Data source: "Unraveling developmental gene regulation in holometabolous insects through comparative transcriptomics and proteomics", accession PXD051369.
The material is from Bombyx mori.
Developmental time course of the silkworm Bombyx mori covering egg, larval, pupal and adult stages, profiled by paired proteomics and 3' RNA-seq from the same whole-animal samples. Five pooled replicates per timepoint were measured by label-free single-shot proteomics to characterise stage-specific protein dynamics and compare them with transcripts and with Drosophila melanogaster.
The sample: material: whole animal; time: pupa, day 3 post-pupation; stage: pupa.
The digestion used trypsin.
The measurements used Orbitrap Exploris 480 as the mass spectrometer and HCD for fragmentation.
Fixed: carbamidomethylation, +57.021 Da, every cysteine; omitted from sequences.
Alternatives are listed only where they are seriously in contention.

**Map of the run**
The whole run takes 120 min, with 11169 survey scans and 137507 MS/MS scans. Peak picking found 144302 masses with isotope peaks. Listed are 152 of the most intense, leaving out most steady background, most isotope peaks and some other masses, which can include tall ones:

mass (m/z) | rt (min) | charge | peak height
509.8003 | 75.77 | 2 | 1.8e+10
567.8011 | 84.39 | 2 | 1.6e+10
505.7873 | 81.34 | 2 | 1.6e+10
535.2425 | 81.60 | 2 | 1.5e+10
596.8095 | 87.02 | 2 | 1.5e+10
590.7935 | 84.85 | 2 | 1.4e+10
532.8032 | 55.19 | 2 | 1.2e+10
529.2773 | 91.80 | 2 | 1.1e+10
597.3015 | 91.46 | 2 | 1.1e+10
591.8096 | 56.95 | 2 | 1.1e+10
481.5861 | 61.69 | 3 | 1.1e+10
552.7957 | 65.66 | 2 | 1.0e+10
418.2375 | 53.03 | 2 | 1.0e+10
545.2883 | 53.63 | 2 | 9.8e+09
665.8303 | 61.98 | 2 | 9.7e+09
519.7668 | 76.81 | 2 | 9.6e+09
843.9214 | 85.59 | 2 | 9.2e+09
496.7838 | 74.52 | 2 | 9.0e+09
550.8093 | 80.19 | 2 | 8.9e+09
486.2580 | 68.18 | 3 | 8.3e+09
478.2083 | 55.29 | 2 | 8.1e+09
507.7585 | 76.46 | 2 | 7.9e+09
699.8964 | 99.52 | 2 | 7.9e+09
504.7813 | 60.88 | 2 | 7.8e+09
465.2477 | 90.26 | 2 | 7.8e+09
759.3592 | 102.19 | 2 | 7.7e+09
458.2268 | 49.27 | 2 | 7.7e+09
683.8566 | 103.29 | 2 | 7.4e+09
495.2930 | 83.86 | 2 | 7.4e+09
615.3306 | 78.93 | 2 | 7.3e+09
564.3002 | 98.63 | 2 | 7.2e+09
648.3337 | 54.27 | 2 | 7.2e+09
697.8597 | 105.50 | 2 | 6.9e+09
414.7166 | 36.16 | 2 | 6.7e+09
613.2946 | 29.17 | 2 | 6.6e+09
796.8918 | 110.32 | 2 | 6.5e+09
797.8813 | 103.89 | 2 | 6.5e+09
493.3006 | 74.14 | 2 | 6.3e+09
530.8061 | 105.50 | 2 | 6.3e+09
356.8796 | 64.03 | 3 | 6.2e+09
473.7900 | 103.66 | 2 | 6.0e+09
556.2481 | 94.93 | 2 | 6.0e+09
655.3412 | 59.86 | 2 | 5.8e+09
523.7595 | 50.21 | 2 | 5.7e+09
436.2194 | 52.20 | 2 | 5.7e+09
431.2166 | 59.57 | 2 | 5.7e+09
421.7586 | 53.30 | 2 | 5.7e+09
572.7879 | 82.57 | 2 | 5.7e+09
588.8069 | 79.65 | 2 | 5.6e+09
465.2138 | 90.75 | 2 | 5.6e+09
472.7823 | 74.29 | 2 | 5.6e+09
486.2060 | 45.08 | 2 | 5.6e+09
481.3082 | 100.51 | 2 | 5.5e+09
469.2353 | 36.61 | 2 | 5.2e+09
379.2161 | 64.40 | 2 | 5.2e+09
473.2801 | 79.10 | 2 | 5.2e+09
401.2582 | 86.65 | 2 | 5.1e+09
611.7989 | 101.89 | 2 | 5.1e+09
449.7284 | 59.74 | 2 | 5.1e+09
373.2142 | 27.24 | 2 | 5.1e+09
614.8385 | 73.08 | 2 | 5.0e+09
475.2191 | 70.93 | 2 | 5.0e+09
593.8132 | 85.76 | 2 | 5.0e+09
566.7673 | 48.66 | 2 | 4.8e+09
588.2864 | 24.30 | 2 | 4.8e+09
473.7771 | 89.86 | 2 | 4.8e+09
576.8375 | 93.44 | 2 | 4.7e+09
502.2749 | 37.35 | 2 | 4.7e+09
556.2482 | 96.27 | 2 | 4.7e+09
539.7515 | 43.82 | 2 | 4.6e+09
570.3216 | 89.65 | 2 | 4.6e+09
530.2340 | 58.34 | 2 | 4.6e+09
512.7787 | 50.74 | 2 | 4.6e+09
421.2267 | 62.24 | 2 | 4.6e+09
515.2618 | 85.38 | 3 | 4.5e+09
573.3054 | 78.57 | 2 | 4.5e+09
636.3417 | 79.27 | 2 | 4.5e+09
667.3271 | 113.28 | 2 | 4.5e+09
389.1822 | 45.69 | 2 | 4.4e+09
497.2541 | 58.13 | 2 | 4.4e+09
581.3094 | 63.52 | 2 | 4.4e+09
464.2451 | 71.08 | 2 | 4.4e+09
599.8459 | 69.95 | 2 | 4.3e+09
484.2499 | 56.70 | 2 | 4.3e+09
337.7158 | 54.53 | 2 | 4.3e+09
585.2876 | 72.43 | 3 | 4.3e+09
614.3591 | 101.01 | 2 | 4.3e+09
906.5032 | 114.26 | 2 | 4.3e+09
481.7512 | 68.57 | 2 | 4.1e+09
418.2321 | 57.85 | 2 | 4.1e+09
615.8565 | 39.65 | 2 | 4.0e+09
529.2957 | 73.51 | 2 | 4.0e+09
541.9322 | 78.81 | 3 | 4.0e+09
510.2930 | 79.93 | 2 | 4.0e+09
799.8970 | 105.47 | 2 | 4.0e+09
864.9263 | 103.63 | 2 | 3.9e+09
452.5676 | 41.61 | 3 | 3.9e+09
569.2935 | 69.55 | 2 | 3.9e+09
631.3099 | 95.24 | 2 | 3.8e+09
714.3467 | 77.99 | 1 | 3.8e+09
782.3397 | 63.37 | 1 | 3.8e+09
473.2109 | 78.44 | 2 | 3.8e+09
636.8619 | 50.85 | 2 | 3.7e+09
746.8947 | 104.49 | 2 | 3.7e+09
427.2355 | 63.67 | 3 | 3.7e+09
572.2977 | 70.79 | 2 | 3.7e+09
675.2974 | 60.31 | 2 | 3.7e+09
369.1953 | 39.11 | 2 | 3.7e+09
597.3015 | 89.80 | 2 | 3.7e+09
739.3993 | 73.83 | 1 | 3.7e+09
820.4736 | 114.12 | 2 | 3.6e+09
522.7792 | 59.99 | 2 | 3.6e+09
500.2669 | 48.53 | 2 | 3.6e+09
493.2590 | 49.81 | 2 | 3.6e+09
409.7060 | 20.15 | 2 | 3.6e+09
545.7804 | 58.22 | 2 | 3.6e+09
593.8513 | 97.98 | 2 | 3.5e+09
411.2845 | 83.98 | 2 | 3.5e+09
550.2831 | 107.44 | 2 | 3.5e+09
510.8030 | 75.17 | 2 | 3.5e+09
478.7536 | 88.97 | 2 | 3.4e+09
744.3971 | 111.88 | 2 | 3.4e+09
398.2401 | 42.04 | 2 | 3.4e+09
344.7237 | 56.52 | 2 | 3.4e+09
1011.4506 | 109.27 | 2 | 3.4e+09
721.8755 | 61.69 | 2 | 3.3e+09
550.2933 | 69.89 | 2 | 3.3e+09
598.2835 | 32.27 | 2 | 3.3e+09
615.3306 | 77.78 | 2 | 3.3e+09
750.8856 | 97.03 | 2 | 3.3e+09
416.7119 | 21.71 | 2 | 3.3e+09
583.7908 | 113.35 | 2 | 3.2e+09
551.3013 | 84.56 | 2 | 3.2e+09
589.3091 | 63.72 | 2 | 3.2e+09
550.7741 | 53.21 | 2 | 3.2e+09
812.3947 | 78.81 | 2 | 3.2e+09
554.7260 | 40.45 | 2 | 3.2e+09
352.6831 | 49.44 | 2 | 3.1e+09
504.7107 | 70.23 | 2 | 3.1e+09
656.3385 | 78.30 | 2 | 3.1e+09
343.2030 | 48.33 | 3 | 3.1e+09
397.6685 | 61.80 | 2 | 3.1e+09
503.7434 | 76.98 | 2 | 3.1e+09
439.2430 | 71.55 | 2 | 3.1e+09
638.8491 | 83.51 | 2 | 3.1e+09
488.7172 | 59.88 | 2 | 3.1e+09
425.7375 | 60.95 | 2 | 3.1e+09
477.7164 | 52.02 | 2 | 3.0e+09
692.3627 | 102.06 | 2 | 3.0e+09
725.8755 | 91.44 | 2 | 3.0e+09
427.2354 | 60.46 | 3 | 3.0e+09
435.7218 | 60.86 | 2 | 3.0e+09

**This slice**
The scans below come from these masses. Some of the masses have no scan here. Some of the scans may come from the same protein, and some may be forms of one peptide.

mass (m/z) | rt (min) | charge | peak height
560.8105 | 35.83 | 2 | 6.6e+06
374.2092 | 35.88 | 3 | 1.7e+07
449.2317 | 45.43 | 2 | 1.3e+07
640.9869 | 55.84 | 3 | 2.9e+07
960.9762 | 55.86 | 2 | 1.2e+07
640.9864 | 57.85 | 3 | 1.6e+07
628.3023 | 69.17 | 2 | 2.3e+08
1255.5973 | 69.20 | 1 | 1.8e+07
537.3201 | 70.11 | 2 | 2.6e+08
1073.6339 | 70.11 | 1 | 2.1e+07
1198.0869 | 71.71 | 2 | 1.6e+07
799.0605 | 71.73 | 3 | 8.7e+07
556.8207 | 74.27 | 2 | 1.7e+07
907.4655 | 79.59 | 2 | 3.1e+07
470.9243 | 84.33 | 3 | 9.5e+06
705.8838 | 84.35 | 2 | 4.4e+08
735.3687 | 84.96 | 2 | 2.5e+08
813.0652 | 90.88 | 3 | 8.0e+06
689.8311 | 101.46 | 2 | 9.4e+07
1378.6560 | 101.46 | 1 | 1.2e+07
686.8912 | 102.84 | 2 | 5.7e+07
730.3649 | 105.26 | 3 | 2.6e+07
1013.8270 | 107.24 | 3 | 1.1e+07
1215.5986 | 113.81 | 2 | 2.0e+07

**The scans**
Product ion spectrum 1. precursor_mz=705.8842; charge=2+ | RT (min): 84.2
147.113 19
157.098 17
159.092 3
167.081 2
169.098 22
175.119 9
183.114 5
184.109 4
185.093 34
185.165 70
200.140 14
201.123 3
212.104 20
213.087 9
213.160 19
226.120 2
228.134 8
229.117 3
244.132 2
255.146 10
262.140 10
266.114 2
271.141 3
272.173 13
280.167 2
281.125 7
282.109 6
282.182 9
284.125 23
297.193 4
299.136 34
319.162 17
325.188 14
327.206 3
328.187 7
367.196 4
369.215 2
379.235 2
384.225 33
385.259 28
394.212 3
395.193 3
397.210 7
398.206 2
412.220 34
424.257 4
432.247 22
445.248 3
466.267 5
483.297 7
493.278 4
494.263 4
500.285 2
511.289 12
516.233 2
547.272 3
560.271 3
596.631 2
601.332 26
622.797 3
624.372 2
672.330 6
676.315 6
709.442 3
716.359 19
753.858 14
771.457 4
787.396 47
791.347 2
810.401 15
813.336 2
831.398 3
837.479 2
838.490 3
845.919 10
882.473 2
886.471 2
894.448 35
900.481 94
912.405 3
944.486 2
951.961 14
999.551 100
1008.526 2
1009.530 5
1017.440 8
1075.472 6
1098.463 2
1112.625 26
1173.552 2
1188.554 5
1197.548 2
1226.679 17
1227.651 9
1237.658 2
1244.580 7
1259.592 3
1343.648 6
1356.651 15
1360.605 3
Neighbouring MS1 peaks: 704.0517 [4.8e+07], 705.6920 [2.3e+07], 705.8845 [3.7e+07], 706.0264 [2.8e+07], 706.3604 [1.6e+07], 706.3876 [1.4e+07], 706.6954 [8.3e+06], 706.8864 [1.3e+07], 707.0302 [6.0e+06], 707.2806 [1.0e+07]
Matched peaks:
mz,ion
999.551,y9
900.481,y8
185.165,internal-IV-CO
787.396,y7
299.136,b3
412.220,b4
185.093,b2
384.225,a4
385.259,y3
601.332,y5
1112.625,y10
212.104,internal-PN
213.160,internal-IV
716.359,y6
1226.679,y11
157.098,a2
325.188,internal-PNI
200.140,internal-NI-CO
272.173,y2
511.289,b5
255.146,y2-NH3
175.119,y1
228.134,internal-NI
281.125,b3-H2O
483.297,a5
282.109,b3-NH3
494.263,b5-NH3
424.257,internal-PNIV
184.109,internal-PN-CO
493.278,b5-H2O
229.117,internal-DL
395.193,b4-NH3
327.206,internal-NIV
271.141,a3
201.123,internal-DL-CO
394.212,b4-H2O
500.285,y4
624.372,b6
167.081,b2-H2O
882.473,y8-H2O
Matches: {"SPNIVLADTDLPR": "high, 99%"}
Source protein: Mitochondrial aldehyde dehydrogenase (733015, Q1HPM7)

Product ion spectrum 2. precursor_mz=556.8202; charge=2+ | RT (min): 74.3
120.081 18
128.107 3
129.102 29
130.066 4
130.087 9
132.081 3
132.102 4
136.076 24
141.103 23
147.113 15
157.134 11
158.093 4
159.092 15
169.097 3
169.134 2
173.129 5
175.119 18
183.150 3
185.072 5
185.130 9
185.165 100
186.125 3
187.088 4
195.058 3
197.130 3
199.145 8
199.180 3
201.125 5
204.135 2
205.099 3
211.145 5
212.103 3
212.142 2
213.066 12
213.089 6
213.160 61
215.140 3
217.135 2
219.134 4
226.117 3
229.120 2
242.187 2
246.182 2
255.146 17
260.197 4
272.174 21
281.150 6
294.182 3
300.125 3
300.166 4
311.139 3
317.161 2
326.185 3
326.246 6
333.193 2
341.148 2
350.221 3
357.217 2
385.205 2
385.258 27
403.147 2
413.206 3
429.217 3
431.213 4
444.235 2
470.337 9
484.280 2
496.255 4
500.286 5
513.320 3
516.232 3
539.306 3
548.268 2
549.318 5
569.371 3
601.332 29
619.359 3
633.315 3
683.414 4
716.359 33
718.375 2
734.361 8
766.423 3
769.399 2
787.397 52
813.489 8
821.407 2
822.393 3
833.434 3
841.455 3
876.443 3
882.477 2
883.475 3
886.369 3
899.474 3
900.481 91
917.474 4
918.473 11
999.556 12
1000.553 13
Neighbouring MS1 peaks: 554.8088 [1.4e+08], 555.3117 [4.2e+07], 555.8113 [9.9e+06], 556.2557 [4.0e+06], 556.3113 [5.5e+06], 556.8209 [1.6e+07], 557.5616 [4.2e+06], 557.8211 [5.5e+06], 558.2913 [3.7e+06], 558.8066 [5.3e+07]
Against scan 1, this peptide measures about 298.13 Da lighter. Recurring here: scan 1's y2, y3, y4, y5, y6, y7, y8 and y9. Shifted by that mass: that scan's b5 to 213.160 (b2 here), b6 to 326.246 (b3 here).
Matched peaks:
mz,ion
185.165,a2
900.481,y8
213.160,b2
787.397,y7
716.359,y6
601.332,y5
385.258,y3
272.174,y2
175.119,y1
255.146,y2-NH3
1000.553,y9 iso1
999.556,y9
157.134,internal-LA-CO
185.130,internal-LA
326.246,b3
211.145,internal-LP
201.125,internal-DL-CO
500.286,y4
158.093,y1-NH3
183.150,internal-LP-CO
229.120,internal-DL
882.477,y8-H2O
403.147,internal-ADTD
Matches: {"IVLADTDLPR": "high, 99%"}
Source protein: Mitochondrial aldehyde dehydrogenase (733015, Q1HPM7)

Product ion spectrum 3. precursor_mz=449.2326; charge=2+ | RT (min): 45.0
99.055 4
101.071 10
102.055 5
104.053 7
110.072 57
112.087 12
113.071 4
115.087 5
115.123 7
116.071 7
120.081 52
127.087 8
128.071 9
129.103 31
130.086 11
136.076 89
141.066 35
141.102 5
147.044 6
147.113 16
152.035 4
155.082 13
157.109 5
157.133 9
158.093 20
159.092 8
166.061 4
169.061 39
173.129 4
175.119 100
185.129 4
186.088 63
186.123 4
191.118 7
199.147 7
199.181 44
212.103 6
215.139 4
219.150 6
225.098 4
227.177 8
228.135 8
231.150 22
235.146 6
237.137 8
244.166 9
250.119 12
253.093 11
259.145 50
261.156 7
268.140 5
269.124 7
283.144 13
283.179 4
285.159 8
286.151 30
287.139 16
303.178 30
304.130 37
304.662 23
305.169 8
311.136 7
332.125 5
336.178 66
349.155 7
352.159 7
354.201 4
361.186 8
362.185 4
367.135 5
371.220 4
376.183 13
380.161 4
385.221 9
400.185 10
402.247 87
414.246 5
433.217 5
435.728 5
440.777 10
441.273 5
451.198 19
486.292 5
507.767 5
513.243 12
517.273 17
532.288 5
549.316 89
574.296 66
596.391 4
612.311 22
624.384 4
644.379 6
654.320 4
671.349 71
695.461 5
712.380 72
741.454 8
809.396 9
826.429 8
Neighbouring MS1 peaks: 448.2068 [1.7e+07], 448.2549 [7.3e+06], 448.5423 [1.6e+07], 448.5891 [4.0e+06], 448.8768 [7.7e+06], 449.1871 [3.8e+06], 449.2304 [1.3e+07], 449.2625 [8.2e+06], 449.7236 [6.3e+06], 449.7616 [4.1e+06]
Matched peaks:
mz,ion
175.119,y1
136.076,Y immonium
549.316,y4
402.247,y3
712.380,y5
186.088,b2
120.081,F immonium
169.061,b2-NH3
286.151,y2-NH3
303.178,y2
158.093,a2
112.087,R-NH3 immonium
101.071,Q immonium
385.221,y3-NH3
809.396,y6-NH3
228.135,internal-VQ
826.429,y6
349.155,b3
532.288,y4-NH3
157.109,y1-H2O
332.125,b3-NH3
Matches: {"ANYFVQR": "high, 99%"}
Source protein: Mitochondrial aldehyde dehydrogenase (733015, Q1HPM7)

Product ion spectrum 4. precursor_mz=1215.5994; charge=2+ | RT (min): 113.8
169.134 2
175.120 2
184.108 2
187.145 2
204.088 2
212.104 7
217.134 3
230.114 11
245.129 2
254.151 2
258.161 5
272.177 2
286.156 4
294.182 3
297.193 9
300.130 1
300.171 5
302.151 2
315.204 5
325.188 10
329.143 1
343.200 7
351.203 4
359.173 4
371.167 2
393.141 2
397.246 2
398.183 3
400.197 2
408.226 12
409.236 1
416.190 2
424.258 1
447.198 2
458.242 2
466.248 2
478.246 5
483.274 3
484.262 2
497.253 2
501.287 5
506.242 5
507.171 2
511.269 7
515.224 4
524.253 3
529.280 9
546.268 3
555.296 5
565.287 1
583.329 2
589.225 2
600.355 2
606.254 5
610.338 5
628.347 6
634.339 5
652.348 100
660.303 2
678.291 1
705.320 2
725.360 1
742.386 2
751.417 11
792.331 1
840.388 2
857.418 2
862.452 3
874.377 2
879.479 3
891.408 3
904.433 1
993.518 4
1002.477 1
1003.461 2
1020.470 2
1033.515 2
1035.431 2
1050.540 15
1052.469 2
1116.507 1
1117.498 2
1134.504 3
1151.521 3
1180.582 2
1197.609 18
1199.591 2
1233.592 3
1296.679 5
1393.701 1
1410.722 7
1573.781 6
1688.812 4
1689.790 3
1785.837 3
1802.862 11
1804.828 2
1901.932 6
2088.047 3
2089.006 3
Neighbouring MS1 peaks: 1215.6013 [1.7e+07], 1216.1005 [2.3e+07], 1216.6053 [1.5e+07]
Matched peaks:
mz,ion
652.348,y6
1197.609,y11
1050.540,y10
408.226,y4
230.114,b3
1802.862,y16
751.417,y7
325.188,b4-H2O
529.280,b5
212.104,b3-H2O
1410.722,y13
511.269,b5-H2O
343.200,b4
1573.781,y14
628.347,b6
1901.932,y17
610.338,b6-H2O
1296.679,y12
300.171,internal-IW
501.287,a5
506.242,internal-PFGGF
258.161,internal-WV-CO
315.204,a4
555.296,y5
286.156,internal-WV
1688.812,y15
359.173,internal-PFGG
993.518,y9
515.224,internal-WVND
351.203,y3
879.479,y8
1233.592,b11
294.182,y2
862.452,y8-NH3
217.134,internal-PF-CO
524.253,internal-YNVF
1785.837,y16-NH3
393.141,internal-NDY
447.198,internal-FGNQ
1117.498,b10-NH3
742.386,b7
245.129,internal-PF
400.197,internal-WVN
458.242,internal-GTIW
1180.582,y11-NH3
1003.461,b9-NH3
272.177,internal-IW-CO
857.418,b8
840.388,b8-NH3
302.151,internal-PFG
1033.515,y10-NH3
600.355,a6
300.130,internal-GNQ
1116.507,b10-H2O
725.360,b7-NH3
1393.701,y13-NH3
1002.477,b9-H2O
Matches: {"AGTIWVNDYNVFGNQVPFGGFK": "high, 99%"}
Source protein: Mitochondrial aldehyde dehydrogenase (733015, Q1HPM7)

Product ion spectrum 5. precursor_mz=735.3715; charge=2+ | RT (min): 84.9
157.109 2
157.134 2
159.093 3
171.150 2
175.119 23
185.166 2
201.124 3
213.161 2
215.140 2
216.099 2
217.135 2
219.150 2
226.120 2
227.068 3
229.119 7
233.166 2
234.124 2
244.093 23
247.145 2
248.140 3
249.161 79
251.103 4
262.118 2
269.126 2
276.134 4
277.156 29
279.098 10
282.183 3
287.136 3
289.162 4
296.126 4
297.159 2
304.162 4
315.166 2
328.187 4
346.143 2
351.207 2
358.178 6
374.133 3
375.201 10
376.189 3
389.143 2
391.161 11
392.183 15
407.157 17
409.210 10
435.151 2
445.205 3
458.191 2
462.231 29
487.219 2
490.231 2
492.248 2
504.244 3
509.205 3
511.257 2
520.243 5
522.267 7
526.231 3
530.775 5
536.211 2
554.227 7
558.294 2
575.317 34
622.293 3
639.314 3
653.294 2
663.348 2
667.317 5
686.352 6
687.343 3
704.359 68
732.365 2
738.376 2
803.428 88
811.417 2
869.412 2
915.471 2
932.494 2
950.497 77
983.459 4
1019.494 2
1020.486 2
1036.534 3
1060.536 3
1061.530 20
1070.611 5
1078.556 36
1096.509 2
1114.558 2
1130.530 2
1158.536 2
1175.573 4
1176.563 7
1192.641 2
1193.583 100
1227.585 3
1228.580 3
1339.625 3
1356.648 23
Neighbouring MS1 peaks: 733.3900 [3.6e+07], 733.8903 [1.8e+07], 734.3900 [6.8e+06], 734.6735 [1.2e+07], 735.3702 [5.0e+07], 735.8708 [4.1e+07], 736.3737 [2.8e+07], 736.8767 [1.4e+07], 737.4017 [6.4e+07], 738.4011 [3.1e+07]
Matched peaks:
mz,ion
1193.583,y10
803.428,y7
249.161,a2
950.497,y8
704.359,y6
1078.556,y9
575.317,y5
277.156,b2
462.231,y4
175.119,y1
1356.648,y11
244.093,internal-DQ
1061.530,y9-NH3
407.157,internal-YDQ
392.183,b3
391.161,internal-DQF
375.201,y3
279.098,internal-YD
229.119,internal-VE
554.227,internal-YDQF
1176.563,y10-NH3
686.352,y6-H2O
358.178,internal-FVE-H2O
530.775,y9-H2O++
520.243,b4
667.317,b5
304.162,y2
276.134,internal-QF
251.103,internal-YD-CO
1175.573,y10-H2O
201.124,internal-LS
248.140,internal-QF-CO
445.205,y4-NH3
376.189,internal-FVE
287.136,y2-NH3
1060.536,y9-H2O
1339.625,y11-NH3
639.314,a5
504.244,internal-QFVE
490.231,internal-DQFV
219.150,internal-FV-CO
247.145,internal-FV
216.099,internal-DQ-CO
558.294,y5-NH3
157.109,y1-H2O
492.248,a4
932.494,y8-H2O
Matches: {"IYDQFVELSAER": "high, 99%"}
Source protein: Mitochondrial aldehyde dehydrogenase (733015, Q1HPM7)

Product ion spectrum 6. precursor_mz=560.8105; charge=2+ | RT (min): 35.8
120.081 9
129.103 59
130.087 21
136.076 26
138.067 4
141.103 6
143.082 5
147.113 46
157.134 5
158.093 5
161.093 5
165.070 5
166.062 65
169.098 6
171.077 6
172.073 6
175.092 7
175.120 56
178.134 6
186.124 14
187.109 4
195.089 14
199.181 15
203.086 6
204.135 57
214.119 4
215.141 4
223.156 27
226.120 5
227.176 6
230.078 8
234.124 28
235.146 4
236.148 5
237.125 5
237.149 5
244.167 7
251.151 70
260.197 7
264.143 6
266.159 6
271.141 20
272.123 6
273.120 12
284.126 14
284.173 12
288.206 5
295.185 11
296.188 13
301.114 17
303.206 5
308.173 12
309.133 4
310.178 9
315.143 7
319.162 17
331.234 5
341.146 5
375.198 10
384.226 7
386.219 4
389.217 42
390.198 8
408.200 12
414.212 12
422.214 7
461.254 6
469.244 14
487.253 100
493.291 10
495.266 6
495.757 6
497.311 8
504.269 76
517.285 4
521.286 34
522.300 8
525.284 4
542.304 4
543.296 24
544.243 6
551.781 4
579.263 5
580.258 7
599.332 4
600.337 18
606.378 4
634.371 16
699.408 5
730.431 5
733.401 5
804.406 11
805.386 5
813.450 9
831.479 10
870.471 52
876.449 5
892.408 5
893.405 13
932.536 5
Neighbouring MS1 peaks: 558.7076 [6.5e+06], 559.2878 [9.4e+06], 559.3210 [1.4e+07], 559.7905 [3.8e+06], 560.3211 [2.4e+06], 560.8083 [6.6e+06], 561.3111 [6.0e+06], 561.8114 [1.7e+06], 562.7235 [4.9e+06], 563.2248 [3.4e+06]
Matched peaks:
mz,ion
487.253,y5
504.269,y10++
251.151,b2
129.103,y1-H2O
204.135,y2
870.471,y9
147.113,y1
521.286,b5
223.156,a2
130.087,y1-NH3
271.141,internal-GNV
600.337,y6
319.162,y3
634.371,b6
186.124,y2-H2O
469.244,y5-H2O
195.089,internal-HG
284.126,internal-PAD
308.173,b3
408.200,internal-HGNV
493.291,a5
813.450,y8
390.198,y4
384.226,internal-GNVL
422.214,b4
172.073,internal-GN
495.757,y10-NH3++
495.266,y10-H2O++
141.103,internal-PA-CO
169.098,internal-PA
699.408,y7
341.146,internal-PADG
214.119,internal-NV
606.378,a6
187.109,y2-NH3
309.133,internal-HGN
Matches: {"IHGNVLPADGK": "high, 99%"}
Source protein: Mitochondrial aldehyde dehydrogenase (733015, Q1HPM7)

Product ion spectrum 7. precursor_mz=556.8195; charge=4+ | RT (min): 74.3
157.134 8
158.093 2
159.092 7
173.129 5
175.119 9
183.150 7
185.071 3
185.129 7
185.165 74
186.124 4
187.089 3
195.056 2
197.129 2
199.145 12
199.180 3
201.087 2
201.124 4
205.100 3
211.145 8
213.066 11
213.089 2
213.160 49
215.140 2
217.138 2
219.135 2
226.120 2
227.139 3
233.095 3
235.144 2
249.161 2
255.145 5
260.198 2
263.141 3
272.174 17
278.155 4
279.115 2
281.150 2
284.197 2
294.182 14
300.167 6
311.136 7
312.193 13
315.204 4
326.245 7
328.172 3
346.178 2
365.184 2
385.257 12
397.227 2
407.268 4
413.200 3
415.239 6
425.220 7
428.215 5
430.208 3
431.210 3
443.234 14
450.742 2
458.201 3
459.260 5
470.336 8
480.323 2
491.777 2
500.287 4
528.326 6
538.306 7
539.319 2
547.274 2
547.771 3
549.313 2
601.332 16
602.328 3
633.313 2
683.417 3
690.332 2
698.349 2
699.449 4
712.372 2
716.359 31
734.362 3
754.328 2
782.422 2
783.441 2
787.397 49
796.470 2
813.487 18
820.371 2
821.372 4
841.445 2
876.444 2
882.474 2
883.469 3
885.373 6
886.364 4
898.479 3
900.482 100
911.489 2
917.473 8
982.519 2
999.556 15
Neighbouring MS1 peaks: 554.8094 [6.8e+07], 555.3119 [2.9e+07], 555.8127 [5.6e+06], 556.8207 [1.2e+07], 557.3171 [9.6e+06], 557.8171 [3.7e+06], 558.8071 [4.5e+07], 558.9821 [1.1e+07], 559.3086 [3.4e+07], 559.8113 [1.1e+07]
Matched peaks:
mz,ion
900.482,y8
787.397,y7
716.359,y6
272.174,y2
601.332,y5
999.556,y9
385.257,y3
175.119,y1
326.245,internal-IVL
255.145,y2-NH3
500.287,y4
197.129,b2-H2O
882.474,y8-H2O
982.519,y9-NH3
158.093,y1-NH3
215.140,b2
284.197,internal-VLA
450.742,y8++
698.349,y6-H2O
Matches: {"ITLELGGKSPNIVLADTDLPR with an M+2 precursor": "high, 98%"}
Source protein: Mitochondrial aldehyde dehydrogenase (733015, Q1HPM7)

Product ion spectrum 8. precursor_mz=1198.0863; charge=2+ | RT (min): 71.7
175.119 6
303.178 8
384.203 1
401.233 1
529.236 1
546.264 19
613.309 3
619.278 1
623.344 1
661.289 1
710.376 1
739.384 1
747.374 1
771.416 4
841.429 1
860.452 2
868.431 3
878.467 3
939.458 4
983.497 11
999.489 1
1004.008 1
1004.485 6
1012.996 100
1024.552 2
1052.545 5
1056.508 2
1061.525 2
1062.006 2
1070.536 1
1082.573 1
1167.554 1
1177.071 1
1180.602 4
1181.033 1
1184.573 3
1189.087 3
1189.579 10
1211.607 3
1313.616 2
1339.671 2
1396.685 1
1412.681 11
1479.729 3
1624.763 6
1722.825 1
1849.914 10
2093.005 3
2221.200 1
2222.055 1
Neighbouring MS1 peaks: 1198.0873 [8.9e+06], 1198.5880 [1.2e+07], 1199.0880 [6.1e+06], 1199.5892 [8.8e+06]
Matched peaks:
mz,ion
1012.996,y17++
546.264,y4
1412.681,y12
983.497,b9
1189.579,prec-NH3++
1849.914,b17
303.178,y2
1624.763,y14
175.119,y1
1004.485,y17-NH3++
771.416,b7
613.309,internal-PFRPD
1211.607,b11
1184.573,y10
1189.087,prec-H2O++
2093.005,b19
1056.508,y9
1339.671,b12
1313.616,y11
1062.006,y18-NH3++
1396.685,b13
747.374,b14++
1082.573,b10
999.489,y8
661.289,y5
401.233,internal-PFR
529.236,y4-NH3
Matches: {"VVGDPFRPDVEQGPQIDNEQR": "high, 99%"}
Source protein: Mitochondrial aldehyde dehydrogenase (733015, Q1HPM7)

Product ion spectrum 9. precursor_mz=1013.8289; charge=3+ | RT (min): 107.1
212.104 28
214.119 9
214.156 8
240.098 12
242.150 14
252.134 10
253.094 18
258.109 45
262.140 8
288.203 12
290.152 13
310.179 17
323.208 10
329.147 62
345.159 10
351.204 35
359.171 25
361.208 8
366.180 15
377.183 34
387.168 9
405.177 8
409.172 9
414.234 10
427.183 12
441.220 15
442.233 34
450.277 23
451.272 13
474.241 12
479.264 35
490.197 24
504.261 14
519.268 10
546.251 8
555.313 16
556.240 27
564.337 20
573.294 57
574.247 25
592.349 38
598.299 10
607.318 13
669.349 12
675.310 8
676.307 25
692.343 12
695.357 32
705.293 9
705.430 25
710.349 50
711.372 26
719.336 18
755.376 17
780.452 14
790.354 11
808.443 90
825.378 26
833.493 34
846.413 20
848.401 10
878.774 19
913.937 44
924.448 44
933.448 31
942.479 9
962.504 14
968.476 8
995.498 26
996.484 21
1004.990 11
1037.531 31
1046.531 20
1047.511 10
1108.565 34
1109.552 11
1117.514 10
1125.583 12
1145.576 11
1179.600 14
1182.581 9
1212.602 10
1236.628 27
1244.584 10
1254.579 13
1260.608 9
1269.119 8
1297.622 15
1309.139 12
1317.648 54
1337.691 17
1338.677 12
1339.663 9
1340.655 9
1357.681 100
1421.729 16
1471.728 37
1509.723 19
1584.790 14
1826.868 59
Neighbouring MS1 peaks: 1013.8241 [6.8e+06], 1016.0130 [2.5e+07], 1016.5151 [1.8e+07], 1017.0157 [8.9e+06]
Matched peaks:
mz,ion
1826.868,y18
573.294,y5
1317.648,y26++
710.349,y6
258.109,b3
913.937,y18++
924.448,y8
351.204,internal-PPGV
1108.565,y10
377.183,a4
1037.531,y9
1236.628,y12
825.378,y7
490.197,internal-PGYGD
1509.723,y15
1337.691,y13
755.376,b8
1179.600,y11
240.098,b3-H2O
669.349,y13++
692.343,y6-H2O
1309.139,y26-NH3++
427.183,internal-PDVD
252.134,internal-PPG
345.159,internal-VNM
1212.602,b12
519.268,y9++
387.168,b4-H2O
1260.608,y25-NH3++
361.208,y3
262.140,y2
405.177,b4
1269.119,y25++
968.476,b10
Matches: {"EAGFPPGVVNMLPGYGDTGAAIVDHPDVDK with an M+1 precursor": "high, 99%"}
Source protein: Mitochondrial aldehyde dehydrogenase (733015, Q1HPM7)

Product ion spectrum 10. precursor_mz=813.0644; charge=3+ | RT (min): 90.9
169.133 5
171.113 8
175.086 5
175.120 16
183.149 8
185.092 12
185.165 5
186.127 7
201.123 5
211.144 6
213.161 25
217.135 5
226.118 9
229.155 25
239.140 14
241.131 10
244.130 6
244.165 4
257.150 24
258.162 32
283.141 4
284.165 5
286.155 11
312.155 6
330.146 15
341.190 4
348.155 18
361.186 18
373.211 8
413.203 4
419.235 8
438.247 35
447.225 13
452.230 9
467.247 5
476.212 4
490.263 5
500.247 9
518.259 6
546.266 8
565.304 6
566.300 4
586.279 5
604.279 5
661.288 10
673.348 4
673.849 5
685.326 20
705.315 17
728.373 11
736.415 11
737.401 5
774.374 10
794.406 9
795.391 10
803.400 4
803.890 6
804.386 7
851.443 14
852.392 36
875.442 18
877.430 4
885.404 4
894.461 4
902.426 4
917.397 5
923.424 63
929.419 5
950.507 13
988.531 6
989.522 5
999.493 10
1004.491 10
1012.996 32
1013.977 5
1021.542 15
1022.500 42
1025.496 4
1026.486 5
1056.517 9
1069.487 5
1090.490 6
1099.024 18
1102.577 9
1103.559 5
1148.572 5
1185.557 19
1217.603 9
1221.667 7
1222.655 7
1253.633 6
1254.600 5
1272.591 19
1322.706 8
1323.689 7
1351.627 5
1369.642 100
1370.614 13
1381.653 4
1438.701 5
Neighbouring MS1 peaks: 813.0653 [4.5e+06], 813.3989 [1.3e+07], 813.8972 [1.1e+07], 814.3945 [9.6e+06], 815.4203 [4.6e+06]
Against scan 8, the neutral mass is about 42.01 Da heavier. The peaks in common include scan 8's y1, y4, y5, y8, y9 and y17++. Shifted by that mass: scan 8's b9 to 1025.496, b11 to 1253.633, b13 to 1438.701.
Matched peaks:
mz,ion
1012.996,y17++
213.161,a2
1099.024,y19++
175.120,y1
447.225,b8-NH3++
286.155,y2-NH3
661.288,y5
999.493,y8
1004.491,y17-NH3++
774.374,y6
1056.517,y9
500.247,y8++
546.266,y4
804.386,y14-H2O++ iso1
1253.633,b11
1090.490,y19-NH3++
803.890,y14-H2O++
312.155,internal-PDV
1148.572,y20++
1438.701,b13
413.203,b4
885.404,y7-NH3
1025.496,b9
1381.653,b12
902.426,y7
283.141,internal-QGP
Matches: {"(ac)-VVGDPFRPDVEQGPQIDNEQR": "fairly high, 85%"}
Source protein: Mitochondrial aldehyde dehydrogenase (733015, Q1HPM7)

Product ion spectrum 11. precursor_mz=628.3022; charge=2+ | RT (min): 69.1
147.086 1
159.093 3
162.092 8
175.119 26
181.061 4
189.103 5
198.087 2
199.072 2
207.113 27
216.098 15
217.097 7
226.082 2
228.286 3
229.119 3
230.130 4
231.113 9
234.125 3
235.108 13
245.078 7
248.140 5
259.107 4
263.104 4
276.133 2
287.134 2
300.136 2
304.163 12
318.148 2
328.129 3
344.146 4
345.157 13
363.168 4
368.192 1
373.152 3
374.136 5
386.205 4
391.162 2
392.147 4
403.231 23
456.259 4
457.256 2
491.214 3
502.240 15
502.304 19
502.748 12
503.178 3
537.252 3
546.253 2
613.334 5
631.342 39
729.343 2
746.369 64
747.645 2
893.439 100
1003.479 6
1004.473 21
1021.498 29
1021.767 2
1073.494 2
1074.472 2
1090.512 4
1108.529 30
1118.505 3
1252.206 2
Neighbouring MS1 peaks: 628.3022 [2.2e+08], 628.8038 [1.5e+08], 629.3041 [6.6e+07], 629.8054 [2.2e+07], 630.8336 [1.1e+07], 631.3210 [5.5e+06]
Matched peaks:
mz,ion
893.439,y7
746.369,y6
631.342,y5
1108.529,y9
1021.498,y8
207.113,a2
175.119,y1
403.231,y3
1004.473,y8-NH3
502.304,y4
216.098,internal-SQ
235.108,b2
345.157,b3-H2O
304.163,y2
217.097,b2-H2O
245.078,internal-DE
1003.479,y8-H2O
613.334,y5-H2O
248.140,internal-QF-CO
374.136,internal-FDE-H2O
392.147,internal-FDE
1090.512,y9-H2O
386.205,y3-NH3
363.168,b3
263.104,internal-FD
344.146,internal-DEV
491.214,internal-FDEV
229.119,internal-EV
276.133,internal-QF
546.253,y9-NH3++
287.134,y2-NH3
198.087,internal-SQ-H2O
729.343,y6-NH3
391.162,internal-QFD
Matches: {"FSQFDEVVER": "high, 99%"}
Source protein: Mitochondrial aldehyde dehydrogenase (733015, Q1HPM7)

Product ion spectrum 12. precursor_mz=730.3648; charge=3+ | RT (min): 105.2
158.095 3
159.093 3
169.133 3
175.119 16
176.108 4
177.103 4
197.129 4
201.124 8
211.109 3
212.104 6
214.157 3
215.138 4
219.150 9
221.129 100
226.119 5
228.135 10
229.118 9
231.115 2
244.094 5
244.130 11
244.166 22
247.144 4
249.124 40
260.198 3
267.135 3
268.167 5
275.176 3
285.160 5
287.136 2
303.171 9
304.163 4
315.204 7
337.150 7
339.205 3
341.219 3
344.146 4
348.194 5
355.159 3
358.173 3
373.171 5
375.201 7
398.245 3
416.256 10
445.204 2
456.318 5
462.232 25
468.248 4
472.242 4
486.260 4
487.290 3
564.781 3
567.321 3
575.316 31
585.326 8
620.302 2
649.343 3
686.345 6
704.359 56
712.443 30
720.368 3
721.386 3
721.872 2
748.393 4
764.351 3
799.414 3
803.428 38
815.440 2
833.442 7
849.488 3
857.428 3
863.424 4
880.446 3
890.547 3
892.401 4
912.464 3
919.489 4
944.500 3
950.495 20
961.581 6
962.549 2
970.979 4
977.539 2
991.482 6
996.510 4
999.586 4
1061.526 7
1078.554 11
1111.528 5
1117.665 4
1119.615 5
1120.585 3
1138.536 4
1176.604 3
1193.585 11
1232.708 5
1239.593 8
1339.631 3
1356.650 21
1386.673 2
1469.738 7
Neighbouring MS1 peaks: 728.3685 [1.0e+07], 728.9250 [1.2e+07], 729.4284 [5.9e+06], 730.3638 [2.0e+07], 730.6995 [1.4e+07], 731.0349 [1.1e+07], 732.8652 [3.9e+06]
Against scan 5, the neutral mass is about 719.34 Da heavier. Shared peaks include that scan's y4, y5, y6, y7, y8, y9, y10 and y11. Shifted by that mass: scan 5's b2 to 996.510 (b8 here), b3 to 1111.528 (b9 here), b4 to 1239.593 (b10 here), b5 to 1386.673 (b11 here).
Matched peaks:
mz,ion
221.129,a2
704.359,y6
249.124,b2
803.428,y7
575.316,y5
462.232,y4
1356.650,y11
950.495,y8
175.119,y1
1193.585,y10
244.130,internal-DK
1078.554,y9
229.118,internal-VE
219.150,internal-FV-CO
201.124,internal-LS
1239.593,b10
375.201,y3
1061.526,y9-NH3
1469.738,y12
833.442,b7
686.345,y6-H2O
1111.528,b9
348.194,b3
373.171,internal-EDK
244.094,internal-DQ
472.242,internal-VEDK
344.146,internal-VED
970.979,y16++
486.260,internal-EDKI
247.144,internal-FV
996.510,b8
304.163,y2
720.368,b6
1339.631,y11-NH3
158.095,y1-NH3
799.414,y13++
358.173,y3-NH3
211.109,internal-VE-H2O
1386.673,b11
620.302,b10++
231.115,b2-H2O
815.440,b7-H2O
287.136,y2-NH3
445.204,y4-NH3
Matches: {"TFVEDKIYDQFVELSAER": "high, 99%"}
Source protein: Mitochondrial aldehyde dehydrogenase (733015, Q1HPM7)

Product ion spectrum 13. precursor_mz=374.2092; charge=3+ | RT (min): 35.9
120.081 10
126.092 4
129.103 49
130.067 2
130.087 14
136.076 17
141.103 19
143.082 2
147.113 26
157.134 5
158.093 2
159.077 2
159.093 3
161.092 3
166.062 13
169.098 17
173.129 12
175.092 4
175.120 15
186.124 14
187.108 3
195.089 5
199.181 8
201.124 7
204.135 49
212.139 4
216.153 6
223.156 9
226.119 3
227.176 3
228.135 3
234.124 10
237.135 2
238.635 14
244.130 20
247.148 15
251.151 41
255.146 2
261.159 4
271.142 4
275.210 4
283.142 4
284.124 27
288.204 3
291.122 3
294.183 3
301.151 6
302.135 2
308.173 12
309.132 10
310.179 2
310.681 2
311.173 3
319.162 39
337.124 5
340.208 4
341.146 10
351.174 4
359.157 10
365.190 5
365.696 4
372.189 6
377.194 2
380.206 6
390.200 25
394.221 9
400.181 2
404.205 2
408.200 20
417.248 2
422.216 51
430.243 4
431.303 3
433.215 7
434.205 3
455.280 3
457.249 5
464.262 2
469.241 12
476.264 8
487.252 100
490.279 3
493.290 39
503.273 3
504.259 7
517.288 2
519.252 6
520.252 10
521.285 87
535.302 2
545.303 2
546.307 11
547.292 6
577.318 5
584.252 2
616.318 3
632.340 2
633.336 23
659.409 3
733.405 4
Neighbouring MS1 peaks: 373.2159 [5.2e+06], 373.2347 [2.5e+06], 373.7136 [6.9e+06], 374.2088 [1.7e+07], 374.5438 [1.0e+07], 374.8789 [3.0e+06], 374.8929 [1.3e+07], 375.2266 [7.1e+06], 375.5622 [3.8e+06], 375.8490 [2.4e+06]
Same neutral mass as scan 6, in a different charge state and at about the same time. Shared peaks include scan 6's b3, b4, b5, y1, y2, y3, y4 and y5.
Matched peaks:
mz,ion
487.252,y5
521.285,b5
422.216,b4
204.135,y2
129.103,y1-H2O
251.151,b2
493.290,a5
319.162,y3
284.124,internal-PAD
147.113,y1
390.200,y4
408.200,internal-HGNV
244.130,y5++
141.103,internal-PA-CO
169.098,internal-PA
130.087,y1-NH3
186.124,y2-H2O
469.241,y5-H2O
308.173,b3
309.132,internal-HGN
341.146,internal-PADG
223.156,a2
394.221,a4
301.151,y3-H2O
372.189,y4-H2O
195.089,internal-HG
271.142,internal-GNV
187.108,y2-NH3
503.273,b5-H2O
302.135,y3-NH3
404.205,b4-H2O
Matches: {"IHGNVLPADGK": "high, 99%"}
Source protein: Mitochondrial aldehyde dehydrogenase (733015, Q1HPM7)

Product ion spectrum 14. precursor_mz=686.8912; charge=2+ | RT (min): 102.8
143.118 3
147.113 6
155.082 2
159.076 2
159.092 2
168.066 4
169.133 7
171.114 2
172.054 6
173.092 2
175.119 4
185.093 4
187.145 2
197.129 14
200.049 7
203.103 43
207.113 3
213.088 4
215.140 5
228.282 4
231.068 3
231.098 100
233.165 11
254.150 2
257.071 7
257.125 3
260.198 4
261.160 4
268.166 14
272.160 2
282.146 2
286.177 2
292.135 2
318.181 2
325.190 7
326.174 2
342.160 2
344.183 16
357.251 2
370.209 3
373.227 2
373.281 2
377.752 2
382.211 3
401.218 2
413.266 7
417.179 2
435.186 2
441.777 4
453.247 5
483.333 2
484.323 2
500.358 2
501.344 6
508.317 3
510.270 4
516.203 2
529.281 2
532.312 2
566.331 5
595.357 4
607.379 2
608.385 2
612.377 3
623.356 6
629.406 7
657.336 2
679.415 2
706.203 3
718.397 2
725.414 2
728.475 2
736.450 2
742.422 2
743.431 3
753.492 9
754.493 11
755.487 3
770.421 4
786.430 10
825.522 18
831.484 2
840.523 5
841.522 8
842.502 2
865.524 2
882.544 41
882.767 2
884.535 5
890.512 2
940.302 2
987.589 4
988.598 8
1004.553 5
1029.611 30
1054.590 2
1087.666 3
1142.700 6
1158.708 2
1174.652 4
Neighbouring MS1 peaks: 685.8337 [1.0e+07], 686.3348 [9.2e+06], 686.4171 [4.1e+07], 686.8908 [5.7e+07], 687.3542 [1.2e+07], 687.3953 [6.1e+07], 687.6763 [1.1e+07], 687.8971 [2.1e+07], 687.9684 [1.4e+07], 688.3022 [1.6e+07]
Matched peaks:
mz,ion
231.098,b2
203.103,a2
882.544,y8
1029.611,y9
825.522,y7
344.183,b3
197.129,internal-PV
233.165,internal-IF-CO
413.266,y7++
169.133,internal-PV-CO
629.406,y5
325.190,internal-PVQ
501.344,y4
1142.700,y10
147.113,y1
453.247,internal-PVQQ
566.331,internal-PVQQI
260.198,y2
213.088,b2-H2O
441.777,y8++
261.160,internal-IF
612.377,y5-NH3
382.211,internal-GPVQ
370.209,internal-QQI
257.125,internal-QQ
401.218,internal-FGPV
728.475,y6
326.174,b3-H2O
865.524,y8-NH3
679.415,internal-PVQQIL
373.281,y3
254.150,internal-GPV
483.333,y4-H2O
155.082,internal-GP
318.181,internal-IFG
Matches: {"TEIFGPVQQILK": "fairly high, 90%"}
Source protein: Mitochondrial aldehyde dehydrogenase (733015, Q1HPM7)
Likely co-fragmented peptide: LTAVFSPPSIIVK/2 at m/z 686.42, with b2 215.140, b3 286.177, b5 532.312, y7 753.492, y8 840.523, y9 987.589

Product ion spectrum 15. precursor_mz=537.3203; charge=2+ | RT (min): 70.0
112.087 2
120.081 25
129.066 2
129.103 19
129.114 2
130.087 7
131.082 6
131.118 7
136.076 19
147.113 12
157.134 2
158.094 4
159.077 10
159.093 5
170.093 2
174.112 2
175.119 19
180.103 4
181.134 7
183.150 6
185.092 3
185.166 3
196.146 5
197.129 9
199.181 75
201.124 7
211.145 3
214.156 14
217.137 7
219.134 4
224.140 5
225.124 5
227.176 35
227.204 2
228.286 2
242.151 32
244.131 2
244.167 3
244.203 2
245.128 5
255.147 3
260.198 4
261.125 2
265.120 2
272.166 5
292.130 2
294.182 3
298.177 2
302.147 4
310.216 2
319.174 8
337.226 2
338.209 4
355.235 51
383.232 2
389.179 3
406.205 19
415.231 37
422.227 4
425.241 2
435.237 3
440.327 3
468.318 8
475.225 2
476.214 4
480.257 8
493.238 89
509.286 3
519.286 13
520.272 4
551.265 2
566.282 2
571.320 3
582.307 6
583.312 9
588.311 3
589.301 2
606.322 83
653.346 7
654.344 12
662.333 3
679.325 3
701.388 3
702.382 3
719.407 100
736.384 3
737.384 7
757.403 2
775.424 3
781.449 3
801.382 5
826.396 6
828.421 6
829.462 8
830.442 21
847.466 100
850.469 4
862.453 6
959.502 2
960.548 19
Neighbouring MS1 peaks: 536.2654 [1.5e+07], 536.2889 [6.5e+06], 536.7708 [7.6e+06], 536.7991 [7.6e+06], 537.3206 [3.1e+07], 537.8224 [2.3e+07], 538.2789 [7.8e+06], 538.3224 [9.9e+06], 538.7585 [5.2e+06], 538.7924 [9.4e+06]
Matched peaks:
mz,ion
719.407,y7
847.466,y8
493.238,y5
606.322,y6
199.181,a2
355.235,b3
415.231,y8-H2O++
227.176,b2
242.151,internal-LQ
830.442,y8-NH3
175.119,y1
960.548,y9
406.205,y4
214.156,internal-LQ-CO
319.174,y3
468.318,b4
829.462,y8-H2O
201.124,internal-IS
245.128,y2-NH3
476.214,y5-NH3
158.094,y1-NH3
338.209,b3-NH3
302.147,y3-NH3
389.179,y4-NH3
702.382,y7-NH3
588.311,y6-H2O
440.327,a4
589.301,y6-NH3
337.226,b3-H2O
112.087,R-NH3 immonium
129.114,R immonium
475.225,y5-H2O
Matches: {"ILQLISSGSR": "high, 99%"}
Source protein: Mitochondrial aldehyde dehydrogenase (733015, Q1HPM7)

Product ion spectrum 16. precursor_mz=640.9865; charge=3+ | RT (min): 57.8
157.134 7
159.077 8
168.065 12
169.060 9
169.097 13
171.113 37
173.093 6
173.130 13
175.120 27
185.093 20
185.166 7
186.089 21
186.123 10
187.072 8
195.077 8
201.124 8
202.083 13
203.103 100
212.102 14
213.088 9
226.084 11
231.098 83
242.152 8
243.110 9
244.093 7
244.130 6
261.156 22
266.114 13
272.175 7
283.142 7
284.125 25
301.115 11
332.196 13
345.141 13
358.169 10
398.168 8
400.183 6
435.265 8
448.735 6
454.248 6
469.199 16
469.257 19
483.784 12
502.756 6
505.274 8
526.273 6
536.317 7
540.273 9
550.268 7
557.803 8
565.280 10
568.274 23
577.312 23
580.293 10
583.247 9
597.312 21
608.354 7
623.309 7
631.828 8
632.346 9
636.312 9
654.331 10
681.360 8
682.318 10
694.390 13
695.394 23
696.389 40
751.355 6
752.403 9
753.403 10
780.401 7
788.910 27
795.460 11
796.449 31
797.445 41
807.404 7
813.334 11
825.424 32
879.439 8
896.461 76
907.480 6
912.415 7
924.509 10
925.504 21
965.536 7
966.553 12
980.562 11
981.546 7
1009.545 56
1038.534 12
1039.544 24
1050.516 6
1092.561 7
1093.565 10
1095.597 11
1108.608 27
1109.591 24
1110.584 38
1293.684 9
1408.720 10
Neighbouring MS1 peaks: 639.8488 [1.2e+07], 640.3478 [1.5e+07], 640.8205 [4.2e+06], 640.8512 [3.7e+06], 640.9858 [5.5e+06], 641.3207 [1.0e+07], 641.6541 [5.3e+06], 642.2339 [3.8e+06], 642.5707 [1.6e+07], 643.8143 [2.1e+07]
Matched peaks:
mz,ion
203.103,a2
231.098,b2
896.461,y8
1009.545,y9
696.389,y6
825.424,y7
1108.608,y10
788.910,y15++
284.125,internal-PAN(deam)
568.274,internal-PAN(deam)GQV
261.156,y2
186.089,internal-GQ
597.312,y5
469.257,y4
212.102,internal-NP
169.097,internal-PA
332.196,y3
345.141,b3
226.084,internal-EN-H2O
301.115,internal-N(deam)GQ
813.334,b8
580.293,y5-NH3
1408.720,y13
1293.684,y12
213.088,b2-H2O
398.168,internal-NPAN(deam)
505.274,y9++
879.439,y8-NH3
159.077,internal-AN(deam)-CO
187.072,internal-AN(deam)
912.415,b9
244.093,internal-EN
807.404,y7-H2O
780.401,y15-NH3++
283.142,internal-NPA
400.183,internal-N(deam)GQV
244.130,y2-NH3
526.273,y15+++
448.735,y8++
Matches: {"TENPAN(deam)GQVIAEVQHANK": "fairly high, 95%"}
Source protein: Mitochondrial aldehyde dehydrogenase (733015, Q1HPM7)

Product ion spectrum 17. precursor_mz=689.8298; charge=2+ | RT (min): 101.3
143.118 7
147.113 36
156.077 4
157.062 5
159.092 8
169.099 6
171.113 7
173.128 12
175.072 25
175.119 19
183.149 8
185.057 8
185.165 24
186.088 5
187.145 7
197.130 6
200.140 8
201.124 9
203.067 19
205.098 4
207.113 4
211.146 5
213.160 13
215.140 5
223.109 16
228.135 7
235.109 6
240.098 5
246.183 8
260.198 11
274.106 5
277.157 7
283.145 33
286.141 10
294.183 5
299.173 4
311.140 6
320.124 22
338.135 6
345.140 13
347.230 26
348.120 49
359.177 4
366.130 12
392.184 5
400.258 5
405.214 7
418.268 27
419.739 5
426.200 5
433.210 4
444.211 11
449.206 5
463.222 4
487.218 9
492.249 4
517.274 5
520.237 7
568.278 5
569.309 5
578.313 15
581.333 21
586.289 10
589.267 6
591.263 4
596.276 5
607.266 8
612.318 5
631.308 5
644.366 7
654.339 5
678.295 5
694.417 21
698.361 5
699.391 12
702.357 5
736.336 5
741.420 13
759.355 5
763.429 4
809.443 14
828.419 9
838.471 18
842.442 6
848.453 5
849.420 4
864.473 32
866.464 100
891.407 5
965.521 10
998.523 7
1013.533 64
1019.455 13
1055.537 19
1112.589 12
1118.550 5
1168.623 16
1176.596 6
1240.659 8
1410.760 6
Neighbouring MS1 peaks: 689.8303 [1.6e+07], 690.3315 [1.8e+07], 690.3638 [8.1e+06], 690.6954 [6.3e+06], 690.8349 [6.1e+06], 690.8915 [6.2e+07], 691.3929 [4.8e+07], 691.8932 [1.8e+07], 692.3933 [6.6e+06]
Matched peaks:
mz,ion
866.464,y8
1013.533,y9
348.120,b3-H2O
147.113,y1
418.268,y4
347.230,y3
175.072,a2
320.124,internal-FGD
581.333,y5
694.417,y6
203.067,b2
809.443,y7
366.130,b3
260.198,y2
286.141,internal-GDL
185.057,b2-H2O
1176.596,y10
338.135,a3
848.453,y8-H2O
449.206,internal-GDLY
400.258,y4-H2O
392.184,internal-DLY
463.222,internal-DLYA
433.210,internal-FGDL
Matches: {"DSYFGDLYASIK": "high, 99%"}
Source protein: Mitochondrial aldehyde dehydrogenase (733015, Q1HPM7)

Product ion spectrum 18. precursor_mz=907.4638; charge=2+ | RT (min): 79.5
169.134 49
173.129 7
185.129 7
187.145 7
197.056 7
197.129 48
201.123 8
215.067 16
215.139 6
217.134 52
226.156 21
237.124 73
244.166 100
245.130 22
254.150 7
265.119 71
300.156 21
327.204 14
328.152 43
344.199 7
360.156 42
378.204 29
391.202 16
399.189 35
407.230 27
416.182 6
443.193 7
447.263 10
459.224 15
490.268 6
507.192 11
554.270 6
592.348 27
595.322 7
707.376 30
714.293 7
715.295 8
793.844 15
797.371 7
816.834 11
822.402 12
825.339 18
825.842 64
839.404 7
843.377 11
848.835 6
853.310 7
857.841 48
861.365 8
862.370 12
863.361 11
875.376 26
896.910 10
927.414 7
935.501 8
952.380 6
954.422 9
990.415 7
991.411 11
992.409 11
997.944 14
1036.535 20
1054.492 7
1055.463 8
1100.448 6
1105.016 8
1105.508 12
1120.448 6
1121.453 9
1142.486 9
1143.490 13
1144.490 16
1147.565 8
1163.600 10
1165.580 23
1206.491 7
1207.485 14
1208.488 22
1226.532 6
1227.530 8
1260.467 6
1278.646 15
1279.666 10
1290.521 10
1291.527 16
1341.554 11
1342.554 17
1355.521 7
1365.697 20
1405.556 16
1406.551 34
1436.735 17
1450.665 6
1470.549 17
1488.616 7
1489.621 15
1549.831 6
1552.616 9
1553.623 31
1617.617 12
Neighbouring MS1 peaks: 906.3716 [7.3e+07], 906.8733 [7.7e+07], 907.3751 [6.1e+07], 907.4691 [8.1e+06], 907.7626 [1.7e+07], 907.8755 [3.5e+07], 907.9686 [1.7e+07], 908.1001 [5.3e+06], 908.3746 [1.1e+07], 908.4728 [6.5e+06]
Matched peaks:
mz,ion
237.124,a2
265.119,b2
707.376,y6
378.204,b3
407.230,y3
592.348,y5
1165.580,y10
1365.697,y12
1036.535,y9
1436.735,y13
822.402,y7
1147.565,y10-H2O
416.182,internal-DN(deam)GK
1549.831,y14
Matches: {"TYLASLETLDN(deam)GKPYK": "fairly high, 85%", "TYLASLETLDN(deam)GKYPK": "very low, 10%"}
Two adjacent residues could be the other way round.
Source protein: Mitochondrial aldehyde dehydrogenase (733015, Q1HPM7)

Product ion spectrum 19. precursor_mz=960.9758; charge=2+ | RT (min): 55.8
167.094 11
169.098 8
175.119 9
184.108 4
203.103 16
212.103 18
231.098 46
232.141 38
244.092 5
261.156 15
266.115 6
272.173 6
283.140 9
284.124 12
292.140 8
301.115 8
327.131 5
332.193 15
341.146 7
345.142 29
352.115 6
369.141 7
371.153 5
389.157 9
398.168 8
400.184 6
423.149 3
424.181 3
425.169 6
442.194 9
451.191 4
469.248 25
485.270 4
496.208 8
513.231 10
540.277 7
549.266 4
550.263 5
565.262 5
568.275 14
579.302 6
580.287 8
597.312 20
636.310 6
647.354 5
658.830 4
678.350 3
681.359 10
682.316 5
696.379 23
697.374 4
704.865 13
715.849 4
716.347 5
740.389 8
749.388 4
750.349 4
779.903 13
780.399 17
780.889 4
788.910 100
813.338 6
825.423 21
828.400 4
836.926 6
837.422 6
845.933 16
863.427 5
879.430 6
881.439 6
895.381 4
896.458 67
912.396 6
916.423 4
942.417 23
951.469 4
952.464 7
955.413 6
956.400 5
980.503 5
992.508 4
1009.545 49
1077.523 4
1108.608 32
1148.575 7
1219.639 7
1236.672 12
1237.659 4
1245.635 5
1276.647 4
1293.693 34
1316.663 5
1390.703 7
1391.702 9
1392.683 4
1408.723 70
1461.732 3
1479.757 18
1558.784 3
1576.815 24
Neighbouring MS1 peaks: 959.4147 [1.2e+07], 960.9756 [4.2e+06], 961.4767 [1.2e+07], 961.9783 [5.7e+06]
Same neutral mass as scan 16, in a different charge state, but 2 min earlier. Recurring here: scan 16's y6, y7, y8, y9, y10, y12, y13 and y15++.
Matched peaks:
mz,ion
788.910,y15++
1408.723,y13
896.458,y8
1009.545,y9
231.098,b2
1293.693,y12
1108.608,y10
345.142,b3
469.248,y4
1576.815,y15
696.379,y6
825.423,y7
597.312,y5
212.103,internal-NP
1479.757,y14
780.399,y15-NH3++
203.103,a2
845.933,y16++
332.193,y3
261.156,y2
568.275,internal-PAN(deam)GQV
779.903,y15-H2O++
704.865,y13++
1236.672,y11
284.124,internal-PAN(deam)
513.231,b5
442.194,b4
283.140,internal-NPA
1391.702,y13-NH3
580.287,y5-NH3
398.168,internal-NPAN(deam)
169.098,internal-PA
496.208,b5-NH3
740.389,y14++
301.115,internal-N(deam)GQ
341.146,internal-ENP
1390.703,y13-H2O
952.464,prec-NH3++
1219.639,y11-NH3
837.422,y16-NH3++
879.430,y8-NH3
400.184,internal-N(deam)GQV
813.338,b8
836.926,y16-H2O++
425.169,b4-NH3
327.131,b3-H2O
647.354,y12++
244.092,internal-EN
895.381,b9-NH3
184.108,internal-NP-CO
424.181,b4-H2O
Matches: {"TENPAN(deam)GQVIAEVQHANK": "high, 99%"}
Source protein: Mitochondrial aldehyde dehydrogenase (733015, Q1HPM7)

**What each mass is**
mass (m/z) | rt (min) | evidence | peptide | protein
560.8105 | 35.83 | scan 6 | IHGNVLPADGK | Mitochondrial aldehyde dehydrogenase (Q1HPM7)
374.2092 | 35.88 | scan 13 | IHGNVLPADGK | Mitochondrial aldehyde dehydrogenase (Q1HPM7)
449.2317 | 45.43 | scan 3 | ANYFVQR | Mitochondrial aldehyde dehydrogenase (Q1HPM7)
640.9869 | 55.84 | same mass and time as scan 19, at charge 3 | TENPAN(deam)GQVIAEVQHANK | Mitochondrial aldehyde dehydrogenase (Q1HPM7)
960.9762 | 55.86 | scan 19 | TENPAN(deam)GQVIAEVQHANK | Mitochondrial aldehyde dehydrogenase (Q1HPM7)
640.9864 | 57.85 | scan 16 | TENPAN(deam)GQVIAEVQHANK | Mitochondrial aldehyde dehydrogenase (Q1HPM7)
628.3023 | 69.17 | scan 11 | FSQFDEVVER | Mitochondrial aldehyde dehydrogenase (Q1HPM7)
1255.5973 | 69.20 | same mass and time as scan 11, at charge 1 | FSQFDEVVER | Mitochondrial aldehyde dehydrogenase (Q1HPM7)
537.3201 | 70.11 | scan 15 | ILQLISSGSR | Mitochondrial aldehyde dehydrogenase (Q1HPM7)
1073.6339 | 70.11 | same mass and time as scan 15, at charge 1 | ILQLISSGSR | Mitochondrial aldehyde dehydrogenase (Q1HPM7)
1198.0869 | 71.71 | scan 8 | VVGDPFRPDVEQGPQIDNEQR | Mitochondrial aldehyde dehydrogenase (Q1HPM7)
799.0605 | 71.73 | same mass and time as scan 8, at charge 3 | VVGDPFRPDVEQGPQIDNEQR | Mitochondrial aldehyde dehydrogenase (Q1HPM7)
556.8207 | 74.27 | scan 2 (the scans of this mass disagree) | IVLADTDLPR | Mitochondrial aldehyde dehydrogenase (Q1HPM7)
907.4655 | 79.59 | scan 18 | TYLASLETLDN(deam)GKPYK | Mitochondrial aldehyde dehydrogenase (Q1HPM7)
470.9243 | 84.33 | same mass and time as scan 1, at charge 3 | SPNIVLADTDLPR | Mitochondrial aldehyde dehydrogenase (Q1HPM7)
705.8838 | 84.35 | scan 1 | SPNIVLADTDLPR | Mitochondrial aldehyde dehydrogenase (Q1HPM7)
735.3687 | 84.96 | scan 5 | IYDQFVELSAER | Mitochondrial aldehyde dehydrogenase (Q1HPM7)
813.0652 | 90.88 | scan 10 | (ac)-VVGDPFRPDVEQGPQIDNEQR | Mitochondrial aldehyde dehydrogenase (Q1HPM7)
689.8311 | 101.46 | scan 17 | DSYFGDLYASIK | Mitochondrial aldehyde dehydrogenase (Q1HPM7)
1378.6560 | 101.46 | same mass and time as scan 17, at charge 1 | DSYFGDLYASIK | Mitochondrial aldehyde dehydrogenase (Q1HPM7)
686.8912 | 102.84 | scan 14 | TEIFGPVQQILK | Mitochondrial aldehyde dehydrogenase (Q1HPM7)
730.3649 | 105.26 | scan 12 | TFVEDKIYDQFVELSAER | Mitochondrial aldehyde dehydrogenase (Q1HPM7)
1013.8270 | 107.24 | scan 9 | EAGFPPGVVNMLPGYGDTGAAIVDHPDVDK with an M+1 precursor | Mitochondrial aldehyde dehydrogenase (Q1HPM7)
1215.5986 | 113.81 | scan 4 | AGTIWVNDYNVFGNQVPFGGFK | Mitochondrial aldehyde dehydrogenase (Q1HPM7)

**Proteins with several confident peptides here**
- Scans 1, 2, 3, 4, 5, 6, 7, 8, 9, 10, 11, 12, 13, 14, 15, 16, 17, 18 and 19: 16 peptides of Mitochondrial aldehyde dehydrogenase (733015, Q1HPM7). These scans cover residues 54-71, 115-142, 154-164, 225-254, 278-298, 321-338, 343-363, 366-375, 411-432, 452-458 and 461-482 of its 513 residues.